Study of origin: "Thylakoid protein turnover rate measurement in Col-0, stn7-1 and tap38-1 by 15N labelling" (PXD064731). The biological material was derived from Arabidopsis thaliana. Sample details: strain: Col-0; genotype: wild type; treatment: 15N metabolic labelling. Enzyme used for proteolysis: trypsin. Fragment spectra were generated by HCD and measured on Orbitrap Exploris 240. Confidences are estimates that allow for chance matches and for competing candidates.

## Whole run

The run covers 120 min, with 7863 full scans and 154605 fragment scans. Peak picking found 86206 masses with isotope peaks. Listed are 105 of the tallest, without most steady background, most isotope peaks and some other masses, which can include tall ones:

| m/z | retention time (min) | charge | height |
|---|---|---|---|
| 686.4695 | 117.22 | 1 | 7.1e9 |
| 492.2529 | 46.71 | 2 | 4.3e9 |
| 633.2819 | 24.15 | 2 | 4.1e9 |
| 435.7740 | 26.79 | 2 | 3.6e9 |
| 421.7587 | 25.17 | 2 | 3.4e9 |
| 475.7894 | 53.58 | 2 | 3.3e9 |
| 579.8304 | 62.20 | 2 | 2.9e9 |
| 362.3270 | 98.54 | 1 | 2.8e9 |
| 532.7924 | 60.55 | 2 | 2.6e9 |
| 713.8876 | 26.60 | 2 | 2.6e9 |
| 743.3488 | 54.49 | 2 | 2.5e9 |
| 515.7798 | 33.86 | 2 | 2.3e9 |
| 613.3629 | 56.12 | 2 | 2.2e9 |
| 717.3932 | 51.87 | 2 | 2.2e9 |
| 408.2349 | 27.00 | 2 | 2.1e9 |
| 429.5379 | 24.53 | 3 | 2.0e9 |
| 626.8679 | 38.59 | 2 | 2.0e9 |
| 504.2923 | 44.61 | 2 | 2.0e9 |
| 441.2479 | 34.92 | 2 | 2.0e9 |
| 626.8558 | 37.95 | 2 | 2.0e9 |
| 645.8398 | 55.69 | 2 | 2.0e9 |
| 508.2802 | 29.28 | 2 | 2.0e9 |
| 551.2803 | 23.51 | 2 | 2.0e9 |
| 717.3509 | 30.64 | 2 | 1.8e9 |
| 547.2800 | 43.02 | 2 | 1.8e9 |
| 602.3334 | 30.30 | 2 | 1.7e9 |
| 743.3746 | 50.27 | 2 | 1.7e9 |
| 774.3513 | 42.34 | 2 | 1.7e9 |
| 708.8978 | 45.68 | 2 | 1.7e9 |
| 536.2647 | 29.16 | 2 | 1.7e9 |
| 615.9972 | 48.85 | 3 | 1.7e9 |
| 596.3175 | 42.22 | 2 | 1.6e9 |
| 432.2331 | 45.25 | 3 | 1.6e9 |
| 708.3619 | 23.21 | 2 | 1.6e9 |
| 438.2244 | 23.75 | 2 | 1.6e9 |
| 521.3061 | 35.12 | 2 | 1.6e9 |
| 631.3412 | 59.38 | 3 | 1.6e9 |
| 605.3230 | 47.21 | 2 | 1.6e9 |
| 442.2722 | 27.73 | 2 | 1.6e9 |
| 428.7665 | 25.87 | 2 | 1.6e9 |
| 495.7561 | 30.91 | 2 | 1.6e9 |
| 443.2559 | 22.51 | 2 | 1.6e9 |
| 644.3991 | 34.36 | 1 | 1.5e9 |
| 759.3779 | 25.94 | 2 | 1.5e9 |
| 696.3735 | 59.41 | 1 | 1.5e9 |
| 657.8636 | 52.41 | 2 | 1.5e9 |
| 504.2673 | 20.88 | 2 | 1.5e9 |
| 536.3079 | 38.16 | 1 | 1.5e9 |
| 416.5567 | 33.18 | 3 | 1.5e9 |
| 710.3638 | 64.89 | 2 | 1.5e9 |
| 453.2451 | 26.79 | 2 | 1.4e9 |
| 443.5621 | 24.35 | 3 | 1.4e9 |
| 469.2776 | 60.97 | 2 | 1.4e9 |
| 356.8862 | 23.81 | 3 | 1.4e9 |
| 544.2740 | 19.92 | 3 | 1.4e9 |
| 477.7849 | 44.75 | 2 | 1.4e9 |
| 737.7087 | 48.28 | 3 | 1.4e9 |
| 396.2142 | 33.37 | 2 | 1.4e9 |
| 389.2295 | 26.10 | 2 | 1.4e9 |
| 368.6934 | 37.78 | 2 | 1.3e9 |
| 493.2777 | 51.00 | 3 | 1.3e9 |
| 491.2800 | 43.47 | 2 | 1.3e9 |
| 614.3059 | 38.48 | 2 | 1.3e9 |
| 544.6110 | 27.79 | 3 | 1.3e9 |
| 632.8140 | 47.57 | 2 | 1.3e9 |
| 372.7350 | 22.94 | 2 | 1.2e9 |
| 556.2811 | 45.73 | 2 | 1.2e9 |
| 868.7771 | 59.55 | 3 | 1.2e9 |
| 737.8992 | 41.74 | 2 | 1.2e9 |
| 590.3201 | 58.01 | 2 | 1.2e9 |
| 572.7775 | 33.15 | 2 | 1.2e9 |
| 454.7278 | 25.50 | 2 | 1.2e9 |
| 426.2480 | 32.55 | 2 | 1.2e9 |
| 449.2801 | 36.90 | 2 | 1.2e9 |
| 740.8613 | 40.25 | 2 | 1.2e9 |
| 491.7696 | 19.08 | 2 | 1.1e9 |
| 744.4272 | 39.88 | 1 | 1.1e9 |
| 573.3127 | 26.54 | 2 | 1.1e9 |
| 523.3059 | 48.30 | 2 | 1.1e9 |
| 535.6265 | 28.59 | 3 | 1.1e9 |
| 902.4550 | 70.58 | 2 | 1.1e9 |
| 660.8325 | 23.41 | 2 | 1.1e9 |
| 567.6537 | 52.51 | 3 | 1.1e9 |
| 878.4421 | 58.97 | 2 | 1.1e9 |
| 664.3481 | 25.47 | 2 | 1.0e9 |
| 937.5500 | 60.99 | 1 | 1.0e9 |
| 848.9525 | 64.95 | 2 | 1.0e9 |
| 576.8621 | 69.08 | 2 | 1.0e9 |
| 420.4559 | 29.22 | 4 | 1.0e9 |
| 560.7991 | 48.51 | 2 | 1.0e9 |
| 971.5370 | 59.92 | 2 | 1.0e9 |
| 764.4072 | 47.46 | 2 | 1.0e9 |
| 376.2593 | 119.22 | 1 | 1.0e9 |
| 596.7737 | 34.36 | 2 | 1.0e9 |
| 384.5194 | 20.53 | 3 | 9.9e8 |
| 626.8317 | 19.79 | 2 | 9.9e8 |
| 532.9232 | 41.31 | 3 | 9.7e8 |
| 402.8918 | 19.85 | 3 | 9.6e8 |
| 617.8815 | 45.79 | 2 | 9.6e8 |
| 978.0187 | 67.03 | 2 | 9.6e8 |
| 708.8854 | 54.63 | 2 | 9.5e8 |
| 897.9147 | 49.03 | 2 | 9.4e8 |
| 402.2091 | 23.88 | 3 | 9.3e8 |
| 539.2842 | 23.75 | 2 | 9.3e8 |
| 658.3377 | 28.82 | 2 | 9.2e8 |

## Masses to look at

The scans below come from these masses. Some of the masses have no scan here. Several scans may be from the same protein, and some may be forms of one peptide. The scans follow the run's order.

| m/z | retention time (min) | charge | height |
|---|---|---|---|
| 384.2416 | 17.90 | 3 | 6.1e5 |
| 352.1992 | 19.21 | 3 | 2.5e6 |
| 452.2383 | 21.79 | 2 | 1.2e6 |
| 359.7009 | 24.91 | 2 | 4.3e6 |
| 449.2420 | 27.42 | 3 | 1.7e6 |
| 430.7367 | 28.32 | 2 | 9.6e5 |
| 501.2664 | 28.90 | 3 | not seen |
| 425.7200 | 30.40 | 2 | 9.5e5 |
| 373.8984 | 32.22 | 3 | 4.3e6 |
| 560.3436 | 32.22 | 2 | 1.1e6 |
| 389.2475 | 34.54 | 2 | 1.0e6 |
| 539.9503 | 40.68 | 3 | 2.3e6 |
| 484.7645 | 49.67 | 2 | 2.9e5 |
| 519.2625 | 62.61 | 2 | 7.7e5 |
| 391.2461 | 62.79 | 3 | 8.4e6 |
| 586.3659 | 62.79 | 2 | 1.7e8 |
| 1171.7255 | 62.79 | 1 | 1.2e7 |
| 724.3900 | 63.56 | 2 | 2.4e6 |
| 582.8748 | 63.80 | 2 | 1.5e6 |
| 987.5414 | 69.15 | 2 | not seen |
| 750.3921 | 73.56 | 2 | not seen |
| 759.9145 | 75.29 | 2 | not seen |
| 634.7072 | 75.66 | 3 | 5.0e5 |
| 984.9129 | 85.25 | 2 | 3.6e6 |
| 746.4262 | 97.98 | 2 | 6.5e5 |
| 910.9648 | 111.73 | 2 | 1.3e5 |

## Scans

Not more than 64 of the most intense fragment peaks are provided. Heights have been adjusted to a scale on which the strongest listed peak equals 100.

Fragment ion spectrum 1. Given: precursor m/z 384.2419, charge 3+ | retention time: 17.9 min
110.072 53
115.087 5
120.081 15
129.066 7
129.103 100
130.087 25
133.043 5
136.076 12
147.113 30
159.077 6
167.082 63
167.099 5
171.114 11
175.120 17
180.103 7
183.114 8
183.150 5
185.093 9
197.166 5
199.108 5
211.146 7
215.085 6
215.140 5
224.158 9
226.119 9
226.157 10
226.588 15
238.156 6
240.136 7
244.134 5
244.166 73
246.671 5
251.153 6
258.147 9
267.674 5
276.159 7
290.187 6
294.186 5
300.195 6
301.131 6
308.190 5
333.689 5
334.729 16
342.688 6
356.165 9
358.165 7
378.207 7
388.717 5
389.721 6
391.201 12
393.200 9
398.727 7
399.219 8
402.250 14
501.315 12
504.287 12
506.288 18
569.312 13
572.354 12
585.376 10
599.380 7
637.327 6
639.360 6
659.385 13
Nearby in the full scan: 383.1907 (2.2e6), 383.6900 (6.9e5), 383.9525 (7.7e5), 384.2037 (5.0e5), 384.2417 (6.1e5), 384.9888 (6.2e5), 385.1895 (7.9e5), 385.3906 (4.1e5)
Likeliest peptide: KILHSAVLNR (prob. 99%)
From: ATATH8 (AXX17_At2g36090, A0A178VYB3)
Assigned peaks: 110.07 (Imm-H), 175.12 (y1+), 402.25 (y3+), 659.39 (y6+), 572.35 (y5+), 501.32 (y4+), 398.73 (y7++), 290.19 (b5++), 238.16 (b4-NH3++), 389.72 (y7-H2O++), 246.67 (b4++)

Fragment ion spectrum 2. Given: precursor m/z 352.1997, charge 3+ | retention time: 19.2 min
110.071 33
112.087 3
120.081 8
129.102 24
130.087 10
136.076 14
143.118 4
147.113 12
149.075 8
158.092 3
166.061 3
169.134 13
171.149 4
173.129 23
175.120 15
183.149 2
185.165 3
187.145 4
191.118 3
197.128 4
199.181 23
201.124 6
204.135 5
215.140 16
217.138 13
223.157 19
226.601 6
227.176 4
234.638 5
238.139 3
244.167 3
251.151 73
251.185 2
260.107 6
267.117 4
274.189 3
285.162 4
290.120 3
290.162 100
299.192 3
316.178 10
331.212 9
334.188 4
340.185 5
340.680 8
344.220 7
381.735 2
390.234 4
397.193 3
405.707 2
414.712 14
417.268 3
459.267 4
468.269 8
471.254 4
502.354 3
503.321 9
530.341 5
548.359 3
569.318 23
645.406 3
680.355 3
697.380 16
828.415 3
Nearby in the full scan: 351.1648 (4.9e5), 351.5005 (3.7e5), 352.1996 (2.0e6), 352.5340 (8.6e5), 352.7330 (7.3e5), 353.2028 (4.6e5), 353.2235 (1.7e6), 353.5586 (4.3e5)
Likeliest peptide: LLMQTHGVR (prob. 99%)
From: Thylakoid ADP,ATP carrier protein, chloroplastic (TAAC, Q9M024)
Assigned peaks: 110.07 (Imm-H), 199.18 (a2+), 569.32 (y5+), 697.38 (y6+), 175.12 (y1+), 414.71 (y7++), 331.21 (y3+), 340.68 (y6-NH3++), 468.27 (y4+), 340.19 (y6-H2O++), 234.64 (y4++), 471.25 (y8++), 227.18 (b2+), 285.16 (y5++), 158.09 (y1-NH3+), 828.42 (y7+), 112.09 (Imm-R-NH3), 274.19 (y2+), 680.36 (y6-NH3+), 405.71 (y7-H2O++)

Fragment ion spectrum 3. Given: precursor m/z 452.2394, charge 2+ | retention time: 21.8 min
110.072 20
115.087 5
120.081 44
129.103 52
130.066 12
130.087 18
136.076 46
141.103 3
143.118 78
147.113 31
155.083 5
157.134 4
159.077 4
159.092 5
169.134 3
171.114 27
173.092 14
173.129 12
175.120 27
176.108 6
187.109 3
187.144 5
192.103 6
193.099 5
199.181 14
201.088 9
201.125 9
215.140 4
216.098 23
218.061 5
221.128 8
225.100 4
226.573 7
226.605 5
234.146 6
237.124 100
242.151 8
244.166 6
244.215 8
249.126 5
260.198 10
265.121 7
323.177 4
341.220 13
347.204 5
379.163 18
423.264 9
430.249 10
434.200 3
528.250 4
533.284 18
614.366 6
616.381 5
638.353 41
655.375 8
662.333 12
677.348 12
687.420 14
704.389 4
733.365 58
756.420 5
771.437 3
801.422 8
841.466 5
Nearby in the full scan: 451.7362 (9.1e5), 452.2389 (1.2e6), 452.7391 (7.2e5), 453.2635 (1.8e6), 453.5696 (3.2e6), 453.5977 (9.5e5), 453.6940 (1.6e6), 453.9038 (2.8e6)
Likeliest peptide: AVAEWTAR (prob. 95%)
From: Phosphoserine phosphatase, chloroplastic (PSP, O82796)
Assigned peaks: 143.12 (a2+), 733.37 (y6+), 171.11 (b2+), 175.12 (y1+), 533.28 (y4+), 662.33 (y5+), 242.15 (b3+), 159.09 (Imm-W), 347.20 (y3+)

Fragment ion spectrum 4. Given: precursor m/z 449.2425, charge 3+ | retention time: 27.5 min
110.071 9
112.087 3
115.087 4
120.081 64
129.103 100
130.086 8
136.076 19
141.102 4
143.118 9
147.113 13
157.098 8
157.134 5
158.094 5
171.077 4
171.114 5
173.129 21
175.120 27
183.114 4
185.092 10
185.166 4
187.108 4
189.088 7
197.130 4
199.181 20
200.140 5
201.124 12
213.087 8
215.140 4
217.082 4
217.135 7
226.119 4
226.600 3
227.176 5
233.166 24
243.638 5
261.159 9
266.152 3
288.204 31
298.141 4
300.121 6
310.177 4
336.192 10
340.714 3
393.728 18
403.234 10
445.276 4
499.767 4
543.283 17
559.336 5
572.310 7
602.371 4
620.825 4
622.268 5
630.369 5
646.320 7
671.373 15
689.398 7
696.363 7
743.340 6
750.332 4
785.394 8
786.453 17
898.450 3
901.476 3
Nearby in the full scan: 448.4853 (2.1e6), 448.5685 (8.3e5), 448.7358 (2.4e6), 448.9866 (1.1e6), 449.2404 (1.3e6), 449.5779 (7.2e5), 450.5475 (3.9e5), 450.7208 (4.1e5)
Likeliest peptide: FISPDPSKDAIR (prob. 98%)
From: Thioredoxin-like protein CITRX, chloroplastic (CITRX, Q9M7X9)
Assigned peaks: 120.08 (Imm-F), 288.20 (y2+), 175.12 (y1+), 233.17 (a2+), 393.73 (y7++), 786.45 (y7+), 543.28 (y10++), 671.37 (y6-H2O+), 336.19 (y6-H2O++), 261.16 (b2+), 689.40 (y6+), 300.12 (int(SPD)), 158.09 (y1-NH3+), 602.37 (y5+), 499.77 (y9++), 901.48 (y8+), 112.09 (Imm-R-NH3)

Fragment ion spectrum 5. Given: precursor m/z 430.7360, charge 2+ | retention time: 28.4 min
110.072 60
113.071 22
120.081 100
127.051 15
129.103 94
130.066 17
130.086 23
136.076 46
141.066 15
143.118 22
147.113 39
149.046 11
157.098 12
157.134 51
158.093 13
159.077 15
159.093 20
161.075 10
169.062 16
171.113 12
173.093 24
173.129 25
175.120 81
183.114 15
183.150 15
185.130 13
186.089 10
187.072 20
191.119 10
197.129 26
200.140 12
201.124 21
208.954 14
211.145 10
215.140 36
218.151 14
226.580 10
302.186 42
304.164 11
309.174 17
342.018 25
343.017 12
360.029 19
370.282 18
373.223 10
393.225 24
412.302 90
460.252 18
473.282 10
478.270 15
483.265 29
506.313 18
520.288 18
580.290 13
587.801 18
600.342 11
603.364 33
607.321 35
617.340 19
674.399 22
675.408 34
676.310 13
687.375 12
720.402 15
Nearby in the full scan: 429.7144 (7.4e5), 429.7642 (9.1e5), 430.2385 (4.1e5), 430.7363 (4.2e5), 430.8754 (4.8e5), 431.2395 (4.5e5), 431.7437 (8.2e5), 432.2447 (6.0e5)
Likeliest peptide: EGAPLAFR (prob. 98%)
From: Serine/threonine-protein kinase TOR (TOR, Q9FR53)
Assigned peaks: 120.08 (Imm-F), 175.12 (y1+), 302.19 (y5++), 603.36 (y5+), 393.23 (y3+), 674.40 (y6+), 187.07 (b2+), 506.31 (y4+), 169.06 (b2-H2O+), 159.08 (a2+), 158.09 (y1-NH3+)
Likely also present: MGMNHLFSPTR [z=3] - 373.22 (y3+), 460.25 (y4+), 607.32 (y5+), 720.40 (y6+)

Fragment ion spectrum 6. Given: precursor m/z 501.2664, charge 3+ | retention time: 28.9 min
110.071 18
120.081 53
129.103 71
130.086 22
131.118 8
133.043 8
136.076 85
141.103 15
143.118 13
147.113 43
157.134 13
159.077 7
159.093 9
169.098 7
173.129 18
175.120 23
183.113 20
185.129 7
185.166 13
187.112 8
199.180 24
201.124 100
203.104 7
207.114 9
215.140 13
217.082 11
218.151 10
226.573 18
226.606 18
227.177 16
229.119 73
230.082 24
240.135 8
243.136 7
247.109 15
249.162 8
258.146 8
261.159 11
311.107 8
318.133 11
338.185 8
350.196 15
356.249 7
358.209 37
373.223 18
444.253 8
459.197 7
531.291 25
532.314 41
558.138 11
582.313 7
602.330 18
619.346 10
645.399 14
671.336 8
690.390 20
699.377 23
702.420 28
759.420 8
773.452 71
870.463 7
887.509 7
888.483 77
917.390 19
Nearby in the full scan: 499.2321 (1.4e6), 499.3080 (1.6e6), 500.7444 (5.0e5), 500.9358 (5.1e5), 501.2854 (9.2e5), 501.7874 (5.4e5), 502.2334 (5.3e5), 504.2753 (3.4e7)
Likeliest peptide: ILLC(cam)QSSPASAPTR isolated at M+1 (prob. 80%); else ILLC(cam)Q(deam)SSPASAPTR (prob. 10%)
A deamidated peptide is hard to tell from a heavier isotope of the unmodified one.
From: NADH dehydrogenase [ubiquinone] 1 alpha subcomplex subunit 2 (At5g47890, Q9FIJ2)
Assigned peaks, taking the likeliest candidate: 531.29 (y5+), 199.18 (a2+), 175.12 (y1+), 699.38 (y7+), 373.22 (y3+), 602.33 (y6+), 227.18 (b2+), 350.20 (y7++), 444.25 (y4+), 133.04 (Imm-C(cam)), 187.11 (y3++)

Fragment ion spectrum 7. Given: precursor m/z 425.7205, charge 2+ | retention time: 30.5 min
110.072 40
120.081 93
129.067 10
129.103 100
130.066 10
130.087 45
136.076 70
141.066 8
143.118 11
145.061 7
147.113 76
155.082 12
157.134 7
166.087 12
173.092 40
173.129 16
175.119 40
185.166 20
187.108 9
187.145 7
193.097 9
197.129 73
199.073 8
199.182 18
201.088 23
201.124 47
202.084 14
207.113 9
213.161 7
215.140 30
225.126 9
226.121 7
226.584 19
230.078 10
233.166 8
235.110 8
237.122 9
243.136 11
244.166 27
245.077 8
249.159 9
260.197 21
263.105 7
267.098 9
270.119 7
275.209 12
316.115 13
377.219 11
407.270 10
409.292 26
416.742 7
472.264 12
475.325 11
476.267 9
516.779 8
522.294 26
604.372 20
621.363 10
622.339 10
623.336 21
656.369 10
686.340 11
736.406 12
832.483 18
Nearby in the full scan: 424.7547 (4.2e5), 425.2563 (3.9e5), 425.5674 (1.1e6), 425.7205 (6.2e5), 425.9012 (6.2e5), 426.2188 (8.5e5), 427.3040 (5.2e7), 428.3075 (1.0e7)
Likeliest peptide: NDVDFLK (prob. 85%)
From: ATATH8 (AXX17_At2g36090, A0A178VYB3)
Assigned peaks: 129.10 (y1-H2O+), 120.08 (Imm-F), 147.11 (y1+), 130.09 (y1-NH3+), 522.29 (y4+), 260.20 (y2+), 202.08 (a2+), 407.27 (y3+), 621.36 (y5+), 230.08 (b2+)

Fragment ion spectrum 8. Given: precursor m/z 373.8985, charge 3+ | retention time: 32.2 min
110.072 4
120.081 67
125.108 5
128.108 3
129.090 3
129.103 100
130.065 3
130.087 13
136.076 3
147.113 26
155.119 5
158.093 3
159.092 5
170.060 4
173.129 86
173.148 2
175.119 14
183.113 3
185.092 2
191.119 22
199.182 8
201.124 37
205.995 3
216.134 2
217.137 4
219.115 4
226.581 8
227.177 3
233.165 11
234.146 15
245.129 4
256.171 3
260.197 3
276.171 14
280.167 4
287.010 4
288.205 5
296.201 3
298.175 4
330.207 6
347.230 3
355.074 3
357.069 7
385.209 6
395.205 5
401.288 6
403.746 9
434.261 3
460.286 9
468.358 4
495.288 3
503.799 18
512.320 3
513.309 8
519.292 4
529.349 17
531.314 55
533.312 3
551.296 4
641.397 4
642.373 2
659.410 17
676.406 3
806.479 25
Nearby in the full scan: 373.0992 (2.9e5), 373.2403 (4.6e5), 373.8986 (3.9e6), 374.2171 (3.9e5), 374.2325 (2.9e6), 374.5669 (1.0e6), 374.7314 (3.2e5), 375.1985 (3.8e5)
Likeliest peptide: LSLFKPSLSK (prob. 99%)
From: Phosphoserine phosphatase, chloroplastic (PSP, O82796)
Assigned peaks: 129.10 (y1-H2O+), 173.13 (a2+), 120.08 (Imm-F), 531.31 (y5+), 201.12 (b2+), 147.11 (y1+), 806.48 (y7+), 503.80 (y9++), 659.41 (y6+), 234.15 (y2+), 276.17 (int(FK)), 130.09 (y1-NH3+), 403.75 (y7++), 460.29 (y8++), 513.31 (y5-H2O+), 330.21 (y6++), 385.21 (int(PSLS)), 641.40 (y6-H2O+), 280.17 (int(PSL-H2O)), 298.18 (int(PSL)), 183.11 (b2-H2O+), 347.23 (y3+), 434.26 (y4+), 296.20 (b3-H2O+), 495.29 (y9-NH3++), 185.09 (int(PS)), 216.13 (y2-H2O+)

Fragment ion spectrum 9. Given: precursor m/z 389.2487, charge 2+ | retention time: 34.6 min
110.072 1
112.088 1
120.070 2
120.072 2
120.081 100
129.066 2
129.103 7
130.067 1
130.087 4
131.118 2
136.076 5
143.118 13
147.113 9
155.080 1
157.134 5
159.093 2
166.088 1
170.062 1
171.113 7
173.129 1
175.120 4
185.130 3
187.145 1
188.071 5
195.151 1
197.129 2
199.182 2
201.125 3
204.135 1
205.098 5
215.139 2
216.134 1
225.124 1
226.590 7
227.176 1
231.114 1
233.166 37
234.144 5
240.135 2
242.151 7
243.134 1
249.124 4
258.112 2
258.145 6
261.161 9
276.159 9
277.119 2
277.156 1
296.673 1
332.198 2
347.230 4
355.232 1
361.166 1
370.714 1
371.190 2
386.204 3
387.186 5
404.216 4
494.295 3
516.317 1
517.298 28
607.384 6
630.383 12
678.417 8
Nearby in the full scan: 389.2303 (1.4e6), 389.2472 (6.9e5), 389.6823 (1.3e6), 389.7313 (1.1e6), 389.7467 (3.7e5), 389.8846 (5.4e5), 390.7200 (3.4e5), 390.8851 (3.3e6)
Likeliest peptide: VALFLSK (prob. 99%)
From: ATATH8 (AXX17_At2g36090, A0A178VYB3)
Assigned peaks: 120.08 (Imm-F), 233.17 (int(LF-CO)), 143.12 (a2+), 261.16 (int(LF)), 147.11 (y1+), 678.42 (y6+), 171.11 (b2+), 129.10 (y1-H2O+), 607.38 (y5+), 234.14 (y2+), 157.13 (int(AL-CO)), 347.23 (y3+), 130.09 (y1-NH3+), 494.30 (y4+), 201.13 (int(LS)), 185.13 (int(AL)), 332.20 (int(ALF)), 216.13 (y2-H2O+), 173.13 (int(LS-CO))

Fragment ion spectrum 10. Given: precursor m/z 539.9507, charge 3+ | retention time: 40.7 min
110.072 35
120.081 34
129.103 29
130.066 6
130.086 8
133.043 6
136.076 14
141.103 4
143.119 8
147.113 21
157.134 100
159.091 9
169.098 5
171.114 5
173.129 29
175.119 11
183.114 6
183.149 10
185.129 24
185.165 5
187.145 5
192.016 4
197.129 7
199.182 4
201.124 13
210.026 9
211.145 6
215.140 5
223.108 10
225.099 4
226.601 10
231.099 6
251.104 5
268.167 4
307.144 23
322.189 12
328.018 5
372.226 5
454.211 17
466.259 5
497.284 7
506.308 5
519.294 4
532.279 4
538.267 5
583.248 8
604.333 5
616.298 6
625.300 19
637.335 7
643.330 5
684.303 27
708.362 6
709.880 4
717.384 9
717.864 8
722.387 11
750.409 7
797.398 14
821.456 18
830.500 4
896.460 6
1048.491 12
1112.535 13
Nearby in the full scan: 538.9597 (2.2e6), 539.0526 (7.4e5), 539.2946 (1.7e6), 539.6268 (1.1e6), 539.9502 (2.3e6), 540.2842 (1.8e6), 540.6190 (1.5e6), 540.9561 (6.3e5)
Likeliest peptide: AIALHSQ(deam)VITEFC(cam)K (prob. 95%)
From: Protein PROTON GRADIENT REGULATION 5, chloroplastic (PGR5, Q9SL05)
Assigned peaks: 157.13 (a2+), 110.07 (Imm-H), 120.08 (Imm-F), 129.10 (y1-H2O+), 684.30 (y5+), 185.13 (b2+), 307.14 (y2+), 147.11 (y1+), 625.30 (y10++), 821.46 (b8+), 454.21 (y3+), 797.40 (y6+), 1112.54 (y9+), 322.19 (int(ALH)), 722.39 (b7+), 130.09 (y1-NH3+), 583.25 (y4+), 197.13 (int(IT-H2O)), 133.04 (Imm-C(cam)), 708.36 (y12-H2O++), 231.10 (int(TE)), 616.30 (y10-H2O++), 896.46 (y7+), 215.14 (int(IT)), 187.15 (int(IT-CO)), 506.31 (b5+), 225.10 (int(HS))

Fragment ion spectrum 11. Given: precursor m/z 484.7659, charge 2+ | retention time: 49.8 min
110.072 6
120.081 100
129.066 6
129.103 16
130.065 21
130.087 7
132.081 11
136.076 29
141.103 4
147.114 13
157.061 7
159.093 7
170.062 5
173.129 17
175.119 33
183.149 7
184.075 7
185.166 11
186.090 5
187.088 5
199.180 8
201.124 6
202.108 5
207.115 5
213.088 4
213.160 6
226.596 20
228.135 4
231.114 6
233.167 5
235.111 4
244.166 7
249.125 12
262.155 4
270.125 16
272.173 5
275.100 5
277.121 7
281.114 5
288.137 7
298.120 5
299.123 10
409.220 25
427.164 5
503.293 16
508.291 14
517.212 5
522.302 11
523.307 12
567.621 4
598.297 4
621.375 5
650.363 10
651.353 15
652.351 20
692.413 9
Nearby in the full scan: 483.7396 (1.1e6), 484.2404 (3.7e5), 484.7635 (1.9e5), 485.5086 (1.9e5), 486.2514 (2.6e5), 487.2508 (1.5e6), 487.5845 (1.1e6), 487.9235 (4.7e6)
Likeliest peptide: EFALVFSR (prob. 99%)
From: THO complex subunit 5B (THO5B, F4K4J0)
Assigned peaks: 120.08 (Imm-F), 175.12 (y1+), 409.22 (y3+), 508.29 (y4+), 249.13 (a2+), 692.41 (y6+), 277.12 (b2+), 621.38 (y5+), 262.16 (y2+)

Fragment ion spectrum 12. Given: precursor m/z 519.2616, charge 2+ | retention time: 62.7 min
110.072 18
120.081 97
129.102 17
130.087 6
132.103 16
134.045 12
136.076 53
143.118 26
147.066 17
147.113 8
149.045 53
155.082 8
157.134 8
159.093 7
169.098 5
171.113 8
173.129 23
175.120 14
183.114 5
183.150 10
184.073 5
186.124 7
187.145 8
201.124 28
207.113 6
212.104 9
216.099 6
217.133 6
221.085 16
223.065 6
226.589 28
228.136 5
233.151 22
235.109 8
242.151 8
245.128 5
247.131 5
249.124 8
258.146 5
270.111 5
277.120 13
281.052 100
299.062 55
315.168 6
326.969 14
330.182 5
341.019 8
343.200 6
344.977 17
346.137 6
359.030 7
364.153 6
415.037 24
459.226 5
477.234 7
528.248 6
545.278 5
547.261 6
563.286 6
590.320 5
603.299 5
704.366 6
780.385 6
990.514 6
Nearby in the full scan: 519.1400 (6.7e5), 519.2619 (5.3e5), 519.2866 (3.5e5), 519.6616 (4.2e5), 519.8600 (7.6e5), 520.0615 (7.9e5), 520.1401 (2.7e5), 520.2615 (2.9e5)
Likeliest peptide: FESLINSLD (prob. 99%)
From: Phosphoserine phosphatase, chloroplastic (PSP, O82796)
Assigned peaks: 120.08 (Imm-F), 277.12 (b2+), 134.05 (y1+), 249.12 (a2+), 477.23 (b4+), 364.15 (b3+), 704.37 (b6+), 346.14 (b3-H2O+), 459.23 (b4-H2O+), 247.13 (y2+), 590.32 (b5+)

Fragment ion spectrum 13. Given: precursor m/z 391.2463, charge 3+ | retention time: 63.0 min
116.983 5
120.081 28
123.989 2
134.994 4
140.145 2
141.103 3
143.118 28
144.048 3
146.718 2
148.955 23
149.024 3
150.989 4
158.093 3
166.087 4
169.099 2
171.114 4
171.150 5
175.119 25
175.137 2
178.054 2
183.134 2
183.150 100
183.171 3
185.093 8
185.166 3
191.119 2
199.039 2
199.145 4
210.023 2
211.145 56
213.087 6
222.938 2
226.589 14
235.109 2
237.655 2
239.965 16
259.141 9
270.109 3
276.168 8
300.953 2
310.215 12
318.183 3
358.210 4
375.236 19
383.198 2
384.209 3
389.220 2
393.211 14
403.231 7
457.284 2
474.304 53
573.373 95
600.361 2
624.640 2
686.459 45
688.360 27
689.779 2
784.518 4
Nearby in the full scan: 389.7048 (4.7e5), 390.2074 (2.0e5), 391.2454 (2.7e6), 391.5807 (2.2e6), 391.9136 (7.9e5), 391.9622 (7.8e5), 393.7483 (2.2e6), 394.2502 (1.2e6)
Likeliest peptide: GLFAPLVVVTR (prob. 99%)
From: Protein PROTON GRADIENT REGULATION 5, chloroplastic (PGR5, Q9SL05)
Assigned peaks: 183.15 (int(PL-CO)), 573.37 (y5+), 211.15 (int(PL)), 474.30 (y4+), 686.46 (y6+), 120.08 (Imm-F), 143.12 (a2+), 175.12 (y1+), 375.24 (y3+), 310.22 (int(PLV)), 259.14 (y2-NH3+), 276.17 (y2+), 171.15 (int(VV-CO)), 171.11 (b2+), 199.15 (int(VV)), 358.21 (y3-NH3+), 318.18 (b3+), 141.10 (int(AP-CO)), 158.09 (y1-NH3+), 169.10 (int(AP)), 389.22 (b4+), 237.66 (y4++)

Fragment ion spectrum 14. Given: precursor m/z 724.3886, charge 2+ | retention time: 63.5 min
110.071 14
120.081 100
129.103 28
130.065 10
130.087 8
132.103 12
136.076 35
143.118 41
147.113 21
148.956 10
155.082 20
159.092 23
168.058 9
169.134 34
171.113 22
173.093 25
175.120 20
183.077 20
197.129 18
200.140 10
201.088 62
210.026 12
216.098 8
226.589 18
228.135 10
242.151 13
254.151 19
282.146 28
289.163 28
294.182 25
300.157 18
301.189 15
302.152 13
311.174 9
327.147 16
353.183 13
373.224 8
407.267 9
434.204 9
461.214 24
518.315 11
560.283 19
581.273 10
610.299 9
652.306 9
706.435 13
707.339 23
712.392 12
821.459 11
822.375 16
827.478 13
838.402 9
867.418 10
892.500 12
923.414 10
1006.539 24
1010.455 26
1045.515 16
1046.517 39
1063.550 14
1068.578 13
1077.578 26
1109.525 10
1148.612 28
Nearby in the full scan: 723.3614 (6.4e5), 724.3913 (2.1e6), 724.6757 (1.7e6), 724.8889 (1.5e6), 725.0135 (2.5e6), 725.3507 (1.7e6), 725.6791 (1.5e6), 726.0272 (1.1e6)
Likeliest peptide: EAVAANADWLIFK (prob. 99%)
From: Phosphoserine phosphatase, chloroplastic (PSP, O82796)
Assigned peaks: 120.08 (Imm-F), 201.09 (b2+), 1148.61 (y10+), 282.15 (b3-H2O+), 129.10 (y1-H2O+), 1077.58 (y9+), 294.18 (y2+), 173.09 (a2+), 1006.54 (y8+), 159.09 (Imm-W), 147.11 (y1+), 183.08 (b2-H2O+), 300.16 (b3+), 706.44 (y5+), 242.15 (int(AVA)), 353.18 (b4-H2O+), 892.50 (y7+), 821.46 (y6+), 407.27 (y3+), 130.09 (y1-NH3+)

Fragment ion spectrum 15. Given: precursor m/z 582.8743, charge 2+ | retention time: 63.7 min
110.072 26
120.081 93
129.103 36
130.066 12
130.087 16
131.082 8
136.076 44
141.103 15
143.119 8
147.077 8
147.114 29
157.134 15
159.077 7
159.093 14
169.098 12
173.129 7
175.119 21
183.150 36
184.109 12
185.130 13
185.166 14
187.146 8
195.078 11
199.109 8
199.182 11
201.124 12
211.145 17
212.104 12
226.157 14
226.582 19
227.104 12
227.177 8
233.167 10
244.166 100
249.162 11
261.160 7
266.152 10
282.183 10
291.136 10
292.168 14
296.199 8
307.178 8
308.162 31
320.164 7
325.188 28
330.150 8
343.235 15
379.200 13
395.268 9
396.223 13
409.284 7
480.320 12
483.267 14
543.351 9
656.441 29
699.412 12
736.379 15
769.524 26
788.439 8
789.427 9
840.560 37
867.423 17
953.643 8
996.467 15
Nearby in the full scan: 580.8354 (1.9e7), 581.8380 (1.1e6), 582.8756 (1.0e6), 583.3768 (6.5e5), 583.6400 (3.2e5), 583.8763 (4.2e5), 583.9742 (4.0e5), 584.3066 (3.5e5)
Likeliest peptide: NPIALLSIVPK (prob. 99%)
From: Thylakoid ADP,ATP carrier protein, chloroplastic (TAAC, Q9M024)
Assigned peaks: 244.17 (y2+), 840.56 (y8+), 129.10 (y1-H2O+), 308.16 (b3-NH3+), 656.44 (y6+), 147.11 (y1+), 325.19 (b3+), 769.52 (y7+), 130.09 (y1-NH3+), 343.24 (y3+), 226.16 (y2-H2O+), 396.22 (b4+), 379.20 (b4-NH3+), 212.10 (b2+), 184.11 (a2+), 195.08 (b2-NH3+), 282.18 (int(PIA)), 543.35 (y5+), 395.27 (int(PIAL)), 307.18 (b3-H2O+), 953.64 (y9+)

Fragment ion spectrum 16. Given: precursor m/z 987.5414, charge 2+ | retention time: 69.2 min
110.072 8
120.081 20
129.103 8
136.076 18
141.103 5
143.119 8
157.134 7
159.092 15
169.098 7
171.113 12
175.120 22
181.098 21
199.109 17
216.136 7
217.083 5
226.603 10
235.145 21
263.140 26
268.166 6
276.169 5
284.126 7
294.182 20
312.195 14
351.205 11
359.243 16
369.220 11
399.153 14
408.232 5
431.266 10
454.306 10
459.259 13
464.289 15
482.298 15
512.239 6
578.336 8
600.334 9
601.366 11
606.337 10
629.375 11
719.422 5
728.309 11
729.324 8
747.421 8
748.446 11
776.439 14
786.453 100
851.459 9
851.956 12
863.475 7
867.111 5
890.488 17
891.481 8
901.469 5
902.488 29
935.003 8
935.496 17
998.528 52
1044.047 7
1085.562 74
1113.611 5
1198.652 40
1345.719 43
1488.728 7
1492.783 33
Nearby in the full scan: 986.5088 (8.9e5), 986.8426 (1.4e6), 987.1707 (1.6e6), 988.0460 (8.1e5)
Compared with scan 4, the neutral mass is about 628.36 Da heavier. Shared peaks include that scan's y1+, y7+ and y8+.
Likeliest peptide: GLPTLFFISPDPSKDAIR (prob. 99%)
From: Thioredoxin-like protein CITRX, chloroplastic (CITRX, Q9M7X9)
Assigned peaks: 786.45 (y7+), 1085.56 (y10+), 998.53 (y9+), 1345.72 (y12+), 1198.65 (y11+), 1492.78 (y13+), 902.49 (y16++), 175.12 (y1+), 181.10 (int(PT-H2O)), 120.08 (Imm-F), 294.18 (int(LPT-H2O)), 199.11 (int(PT)), 359.24 (y3+), 482.30 (b5+), 464.29 (b5-H2O+), 312.20 (int(LPT)), 776.44 (b7+), 459.26 (int(PTLF)), 171.11 (b2+), 748.45 (a7+), 351.21 (b4-H2O+), 369.22 (b4+), 629.38 (b6+), 454.31 (a5+), 891.48 (b17-H2O++), 143.12 (a2+), 216.14 (int(SK)), 268.17 (b3+), 719.42 (int(PTLFFI)), 408.23 (int(LFF)), 901.47 (y8+)

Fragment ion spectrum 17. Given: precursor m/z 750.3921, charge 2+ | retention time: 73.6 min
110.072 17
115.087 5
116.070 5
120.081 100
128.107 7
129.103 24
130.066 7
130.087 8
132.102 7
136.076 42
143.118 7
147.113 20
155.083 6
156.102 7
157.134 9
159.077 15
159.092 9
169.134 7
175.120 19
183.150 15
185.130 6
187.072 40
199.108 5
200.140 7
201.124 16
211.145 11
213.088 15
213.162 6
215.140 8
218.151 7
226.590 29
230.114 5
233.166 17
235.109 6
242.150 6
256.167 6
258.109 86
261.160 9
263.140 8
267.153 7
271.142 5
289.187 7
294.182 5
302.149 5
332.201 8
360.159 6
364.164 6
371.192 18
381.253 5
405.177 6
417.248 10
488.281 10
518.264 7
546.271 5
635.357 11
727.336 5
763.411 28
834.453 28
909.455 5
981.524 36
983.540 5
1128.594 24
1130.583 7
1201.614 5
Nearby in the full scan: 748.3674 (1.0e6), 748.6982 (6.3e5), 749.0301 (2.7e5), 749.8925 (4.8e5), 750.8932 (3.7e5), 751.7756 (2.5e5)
Likeliest peptide: DAALFFAGAFAGAAAK isolated at M+1 (prob. 99%)
From: Thylakoid ADP,ATP carrier protein, chloroplastic (TAAC, Q9M024)
Assigned peaks: 120.08 (Imm-F), 258.11 (b3+), 187.07 (b2+), 981.52 (y11+), 834.45 (y10+), 763.41 (y9+), 129.10 (y1-H2O+), 1128.59 (y12+), 147.11 (y1+), 371.19 (b4+), 233.17 (int(LF-CO)), 201.12 (y2-NH3+), 159.08 (a2+), 635.36 (y7+), 488.28 (y6+), 417.25 (y5+), 261.16 (int(LF)), 157.13 (int(AL-CO)), 130.09 (y1-NH3+), 218.15 (y2+), 289.19 (y3+), 518.26 (b5+), 200.14 (y2-H2O+), 256.17 (int(AAL)), 185.13 (int(AL)), 230.11 (a3+), 271.14 (int(AGAA))

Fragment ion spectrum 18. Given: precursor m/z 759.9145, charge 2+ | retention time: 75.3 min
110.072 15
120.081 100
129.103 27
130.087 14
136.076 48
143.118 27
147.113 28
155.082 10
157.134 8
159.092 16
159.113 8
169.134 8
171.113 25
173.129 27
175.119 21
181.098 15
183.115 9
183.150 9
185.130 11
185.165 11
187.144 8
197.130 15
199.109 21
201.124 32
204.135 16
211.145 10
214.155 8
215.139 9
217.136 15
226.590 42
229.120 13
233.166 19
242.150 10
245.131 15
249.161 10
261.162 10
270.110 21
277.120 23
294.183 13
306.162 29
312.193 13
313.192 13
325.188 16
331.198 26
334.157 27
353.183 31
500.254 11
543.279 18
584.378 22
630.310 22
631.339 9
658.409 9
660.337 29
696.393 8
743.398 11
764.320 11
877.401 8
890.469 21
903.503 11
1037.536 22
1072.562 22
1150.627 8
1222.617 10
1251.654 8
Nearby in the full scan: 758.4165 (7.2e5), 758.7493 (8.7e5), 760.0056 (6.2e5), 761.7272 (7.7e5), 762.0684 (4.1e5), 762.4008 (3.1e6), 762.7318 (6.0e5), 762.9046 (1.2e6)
Compared with scan 16, the neutral mass is about 455.25 Da lighter. Shared peaks include that scan's b2+. Shifted by that mass: that scan's y7+ to 331.20 (y3+ here), y9+ to 543.28 (y5+ here), y10+ to 630.31 (y6+ here), y11+ to 743.40 (y7+ here), y12+ to 890.47 (y8+ here).
Likeliest peptide: GLPTLFFISPDPSK (prob. 99%)
From: Thioredoxin-like protein CITRX, chloroplastic (CITRX, Q9M7X9)
Assigned peaks: 120.08 (Imm-F), 147.11 (y1+), 143.12 (a2+), 129.10 (y1-H2O+), 331.20 (y3+), 171.11 (b2+), 1037.54 (y9+), 630.31 (y6+), 890.47 (y8+), 543.28 (y5+), 130.09 (y1-NH3+), 312.19 (int(LPT)), 313.19 (y3-H2O+), 294.18 (int(LPT-H2O)), 743.40 (y7+), 1150.63 (y10+), 1251.65 (y11+)

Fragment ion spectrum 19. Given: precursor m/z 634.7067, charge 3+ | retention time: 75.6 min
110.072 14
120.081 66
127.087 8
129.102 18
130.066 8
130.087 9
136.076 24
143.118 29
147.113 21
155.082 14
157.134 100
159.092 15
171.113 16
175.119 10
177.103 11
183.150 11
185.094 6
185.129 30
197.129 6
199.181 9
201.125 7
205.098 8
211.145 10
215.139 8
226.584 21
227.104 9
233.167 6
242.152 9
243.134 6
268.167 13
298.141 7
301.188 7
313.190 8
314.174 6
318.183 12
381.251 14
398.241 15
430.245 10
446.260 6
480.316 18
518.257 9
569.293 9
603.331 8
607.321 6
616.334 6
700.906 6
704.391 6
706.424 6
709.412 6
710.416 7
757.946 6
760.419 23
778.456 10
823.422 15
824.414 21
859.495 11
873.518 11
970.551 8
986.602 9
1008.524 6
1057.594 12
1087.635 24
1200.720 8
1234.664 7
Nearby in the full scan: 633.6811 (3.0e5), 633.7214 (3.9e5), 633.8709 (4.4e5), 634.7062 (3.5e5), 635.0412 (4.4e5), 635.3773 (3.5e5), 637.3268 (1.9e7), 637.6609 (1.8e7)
Likeliest peptide: AIGFIEAITLIGKEEGIK (prob. 95%)
From: Thylakoid ADP,ATP carrier protein, chloroplastic (TAAC, Q9M024)
Assigned peaks: 157.13 (a2+), 120.08 (Imm-F), 185.13 (b2+), 1087.64 (y10+), 760.42 (y7+), 147.11 (y1+), 129.10 (y1-H2O+), 318.18 (int(IGF)), 859.50 (y16++), 873.52 (y8+), 242.15 (b3+), 986.60 (y9+), 130.09 (y1-NH3+), 1200.72 (y11+), 314.17 (int(IEA)), 446.26 (y4+), 700.91 (y13++)

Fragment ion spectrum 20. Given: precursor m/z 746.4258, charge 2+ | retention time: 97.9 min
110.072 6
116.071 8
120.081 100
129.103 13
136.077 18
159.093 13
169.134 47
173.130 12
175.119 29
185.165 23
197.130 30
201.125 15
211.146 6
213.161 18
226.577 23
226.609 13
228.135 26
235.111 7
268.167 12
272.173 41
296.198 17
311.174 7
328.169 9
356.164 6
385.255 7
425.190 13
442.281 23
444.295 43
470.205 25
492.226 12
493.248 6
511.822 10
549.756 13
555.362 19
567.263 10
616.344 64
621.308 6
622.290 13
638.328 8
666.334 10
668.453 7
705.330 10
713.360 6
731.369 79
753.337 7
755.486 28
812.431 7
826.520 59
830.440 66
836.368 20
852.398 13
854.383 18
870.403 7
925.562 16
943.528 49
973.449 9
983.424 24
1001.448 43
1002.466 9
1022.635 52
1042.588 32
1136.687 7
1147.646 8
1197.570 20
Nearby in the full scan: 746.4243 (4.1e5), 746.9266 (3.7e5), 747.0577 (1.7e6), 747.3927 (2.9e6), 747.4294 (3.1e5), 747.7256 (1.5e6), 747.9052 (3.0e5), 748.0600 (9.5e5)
Likeliest peptide: (pyro)-QMINPVASILGIPR (prob. 99%)
From: Phosphoserine phosphatase, chloroplastic (PSP, O82796)
Assigned peaks: 826.52 (y8+), 1022.64 (y10+), 272.17 (y2+), 175.12 (y1+), 755.49 (y7+), 470.21 (b4+), 442.28 (y4+), 555.36 (y5+), 268.17 (int(PVA)), 511.82 (y10++), 567.26 (b5+), 666.33 (b6+), 328.17 (a3+), 668.45 (y6+), 311.17 (int(NPV)), 385.26 (y3+), 1136.69 (y11+), 356.16 (b3+)
Likely also present: MPTFFETFPVVLVDGDGIVR [z=3] - 444.30 (y4+), 616.34 (y6+), 731.37 (y7+), 830.44 (y8+), 854.38 (b7+), 943.53 (y9+), 1001.45 (b8+), 1042.59 (y10+), 1197.57 (b10+)

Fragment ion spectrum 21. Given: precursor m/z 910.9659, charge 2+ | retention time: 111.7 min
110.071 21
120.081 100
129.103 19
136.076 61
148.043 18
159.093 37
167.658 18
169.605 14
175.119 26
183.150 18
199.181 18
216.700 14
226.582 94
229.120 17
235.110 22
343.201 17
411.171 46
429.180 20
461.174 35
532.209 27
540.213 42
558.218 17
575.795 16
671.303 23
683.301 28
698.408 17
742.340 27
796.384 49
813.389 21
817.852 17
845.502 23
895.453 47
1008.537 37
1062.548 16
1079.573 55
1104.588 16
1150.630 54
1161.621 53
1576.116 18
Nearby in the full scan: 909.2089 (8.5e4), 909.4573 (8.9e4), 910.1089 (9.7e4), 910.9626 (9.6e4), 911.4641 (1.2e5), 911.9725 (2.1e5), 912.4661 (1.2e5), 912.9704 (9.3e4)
Likeliest peptide: C(pyrocam)LATELAALVLESYER (prob. 70%)
From: Serine/threonine-protein kinase TOR (TOR, Q9FR53), if the peptide is right
Assigned peaks: 136.08 (Imm-Y), 1079.57 (y9+), 796.38 (y6+), 895.45 (y7+), 411.17 (b4-H2O+), 540.21 (b5-H2O+), 1008.54 (y8+), 683.30 (y5+), 742.34 (b7+), 175.12 (y1+), 671.30 (b6+), 813.39 (b8+), 429.18 (b4+), 558.22 (b5+), 1062.55 (y9-NH3+)

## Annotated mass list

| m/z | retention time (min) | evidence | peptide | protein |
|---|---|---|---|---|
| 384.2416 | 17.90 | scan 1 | KILHSAVLNR | ATATH8 (A0A178VYB3) |
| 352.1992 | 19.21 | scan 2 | LLMQTHGVR | TAAC |
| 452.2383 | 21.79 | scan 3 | AVAEWTAR | PSP |
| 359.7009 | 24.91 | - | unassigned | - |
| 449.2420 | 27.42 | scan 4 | FISPDPSKDAIR | CITRX |
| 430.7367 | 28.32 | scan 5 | EGAPLAFR | TOR |
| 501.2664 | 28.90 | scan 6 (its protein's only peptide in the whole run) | ILLC(cam)QSSPASAPTR isolated at M+1 (uncertain) | At5g47890 (rests on one peptide) |
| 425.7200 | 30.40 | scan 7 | NDVDFLK | ATATH8 (A0A178VYB3) |
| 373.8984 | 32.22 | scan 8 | LSLFKPSLSK | PSP |
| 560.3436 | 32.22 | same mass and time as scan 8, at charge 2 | LSLFKPSLSK | PSP |
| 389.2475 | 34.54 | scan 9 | VALFLSK | ATATH8 (A0A178VYB3) |
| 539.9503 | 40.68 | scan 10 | AIALHSQ(deam)VITEFC(cam)K | PGR5 |
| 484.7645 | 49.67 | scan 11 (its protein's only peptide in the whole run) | EFALVFSR | THO5B (rests on one peptide) |
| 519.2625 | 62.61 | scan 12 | FESLINSLD | PSP |
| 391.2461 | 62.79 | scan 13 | GLFAPLVVVTR | PGR5 |
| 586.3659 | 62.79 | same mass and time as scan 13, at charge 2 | GLFAPLVVVTR | PGR5 |
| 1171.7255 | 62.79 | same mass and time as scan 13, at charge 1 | GLFAPLVVVTR | PGR5 |
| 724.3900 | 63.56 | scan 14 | EAVAANADWLIFK | PSP |
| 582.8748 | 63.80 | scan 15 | NPIALLSIVPK | TAAC |
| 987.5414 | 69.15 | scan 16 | GLPTLFFISPDPSKDAIR | CITRX |
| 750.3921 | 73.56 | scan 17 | DAALFFAGAFAGAAAK isolated at M+1 | TAAC |
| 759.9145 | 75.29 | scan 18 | GLPTLFFISPDPSK | CITRX |
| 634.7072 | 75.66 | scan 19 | AIGFIEAITLIGKEEGIK | TAAC |
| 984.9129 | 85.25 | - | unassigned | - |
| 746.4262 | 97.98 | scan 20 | (pyro)-QMINPVASILGIPR | PSP |
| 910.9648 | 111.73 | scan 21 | C(pyrocam)LATELAALVLESYER (uncertain) | TOR, if the peptide is right |

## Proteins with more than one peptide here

- Scans 1, 7 and 9: 3 peptides of ATATH8 (AXX17_At2g36090, A0A178VYB3). These scans cover residues 52-58, 634-643 and 652-658 of its 847 residues.
- Scans 2, 15, 17 and 19: 4 peptides of Thylakoid ADP,ATP carrier protein, chloroplastic (TAAC, Q9M024). These scans cover residues 104-130, 141-149 and 158-175 of its 415 residues.
- Scans 3, 8, 12, 14 and 20: 5 peptides of Phosphoserine phosphatase, chloroplastic (PSP, O82796). These scans cover residues 112-119, 135-144, 183-196 and 274-295 of its 295 residues.
- Scans 4, 16 and 18: 3 peptides of Thioredoxin-like protein CITRX, chloroplastic (CITRX, Q9M7X9). These scans cover residues 148-165 of its 183 residues.
- Scans 10 and 13: 2 peptides of Protein PROTON GRADIENT REGULATION 5, chloroplastic (PGR5, Q9SL05). These scans cover residues 68-78 and 93-106 of its 133 residues.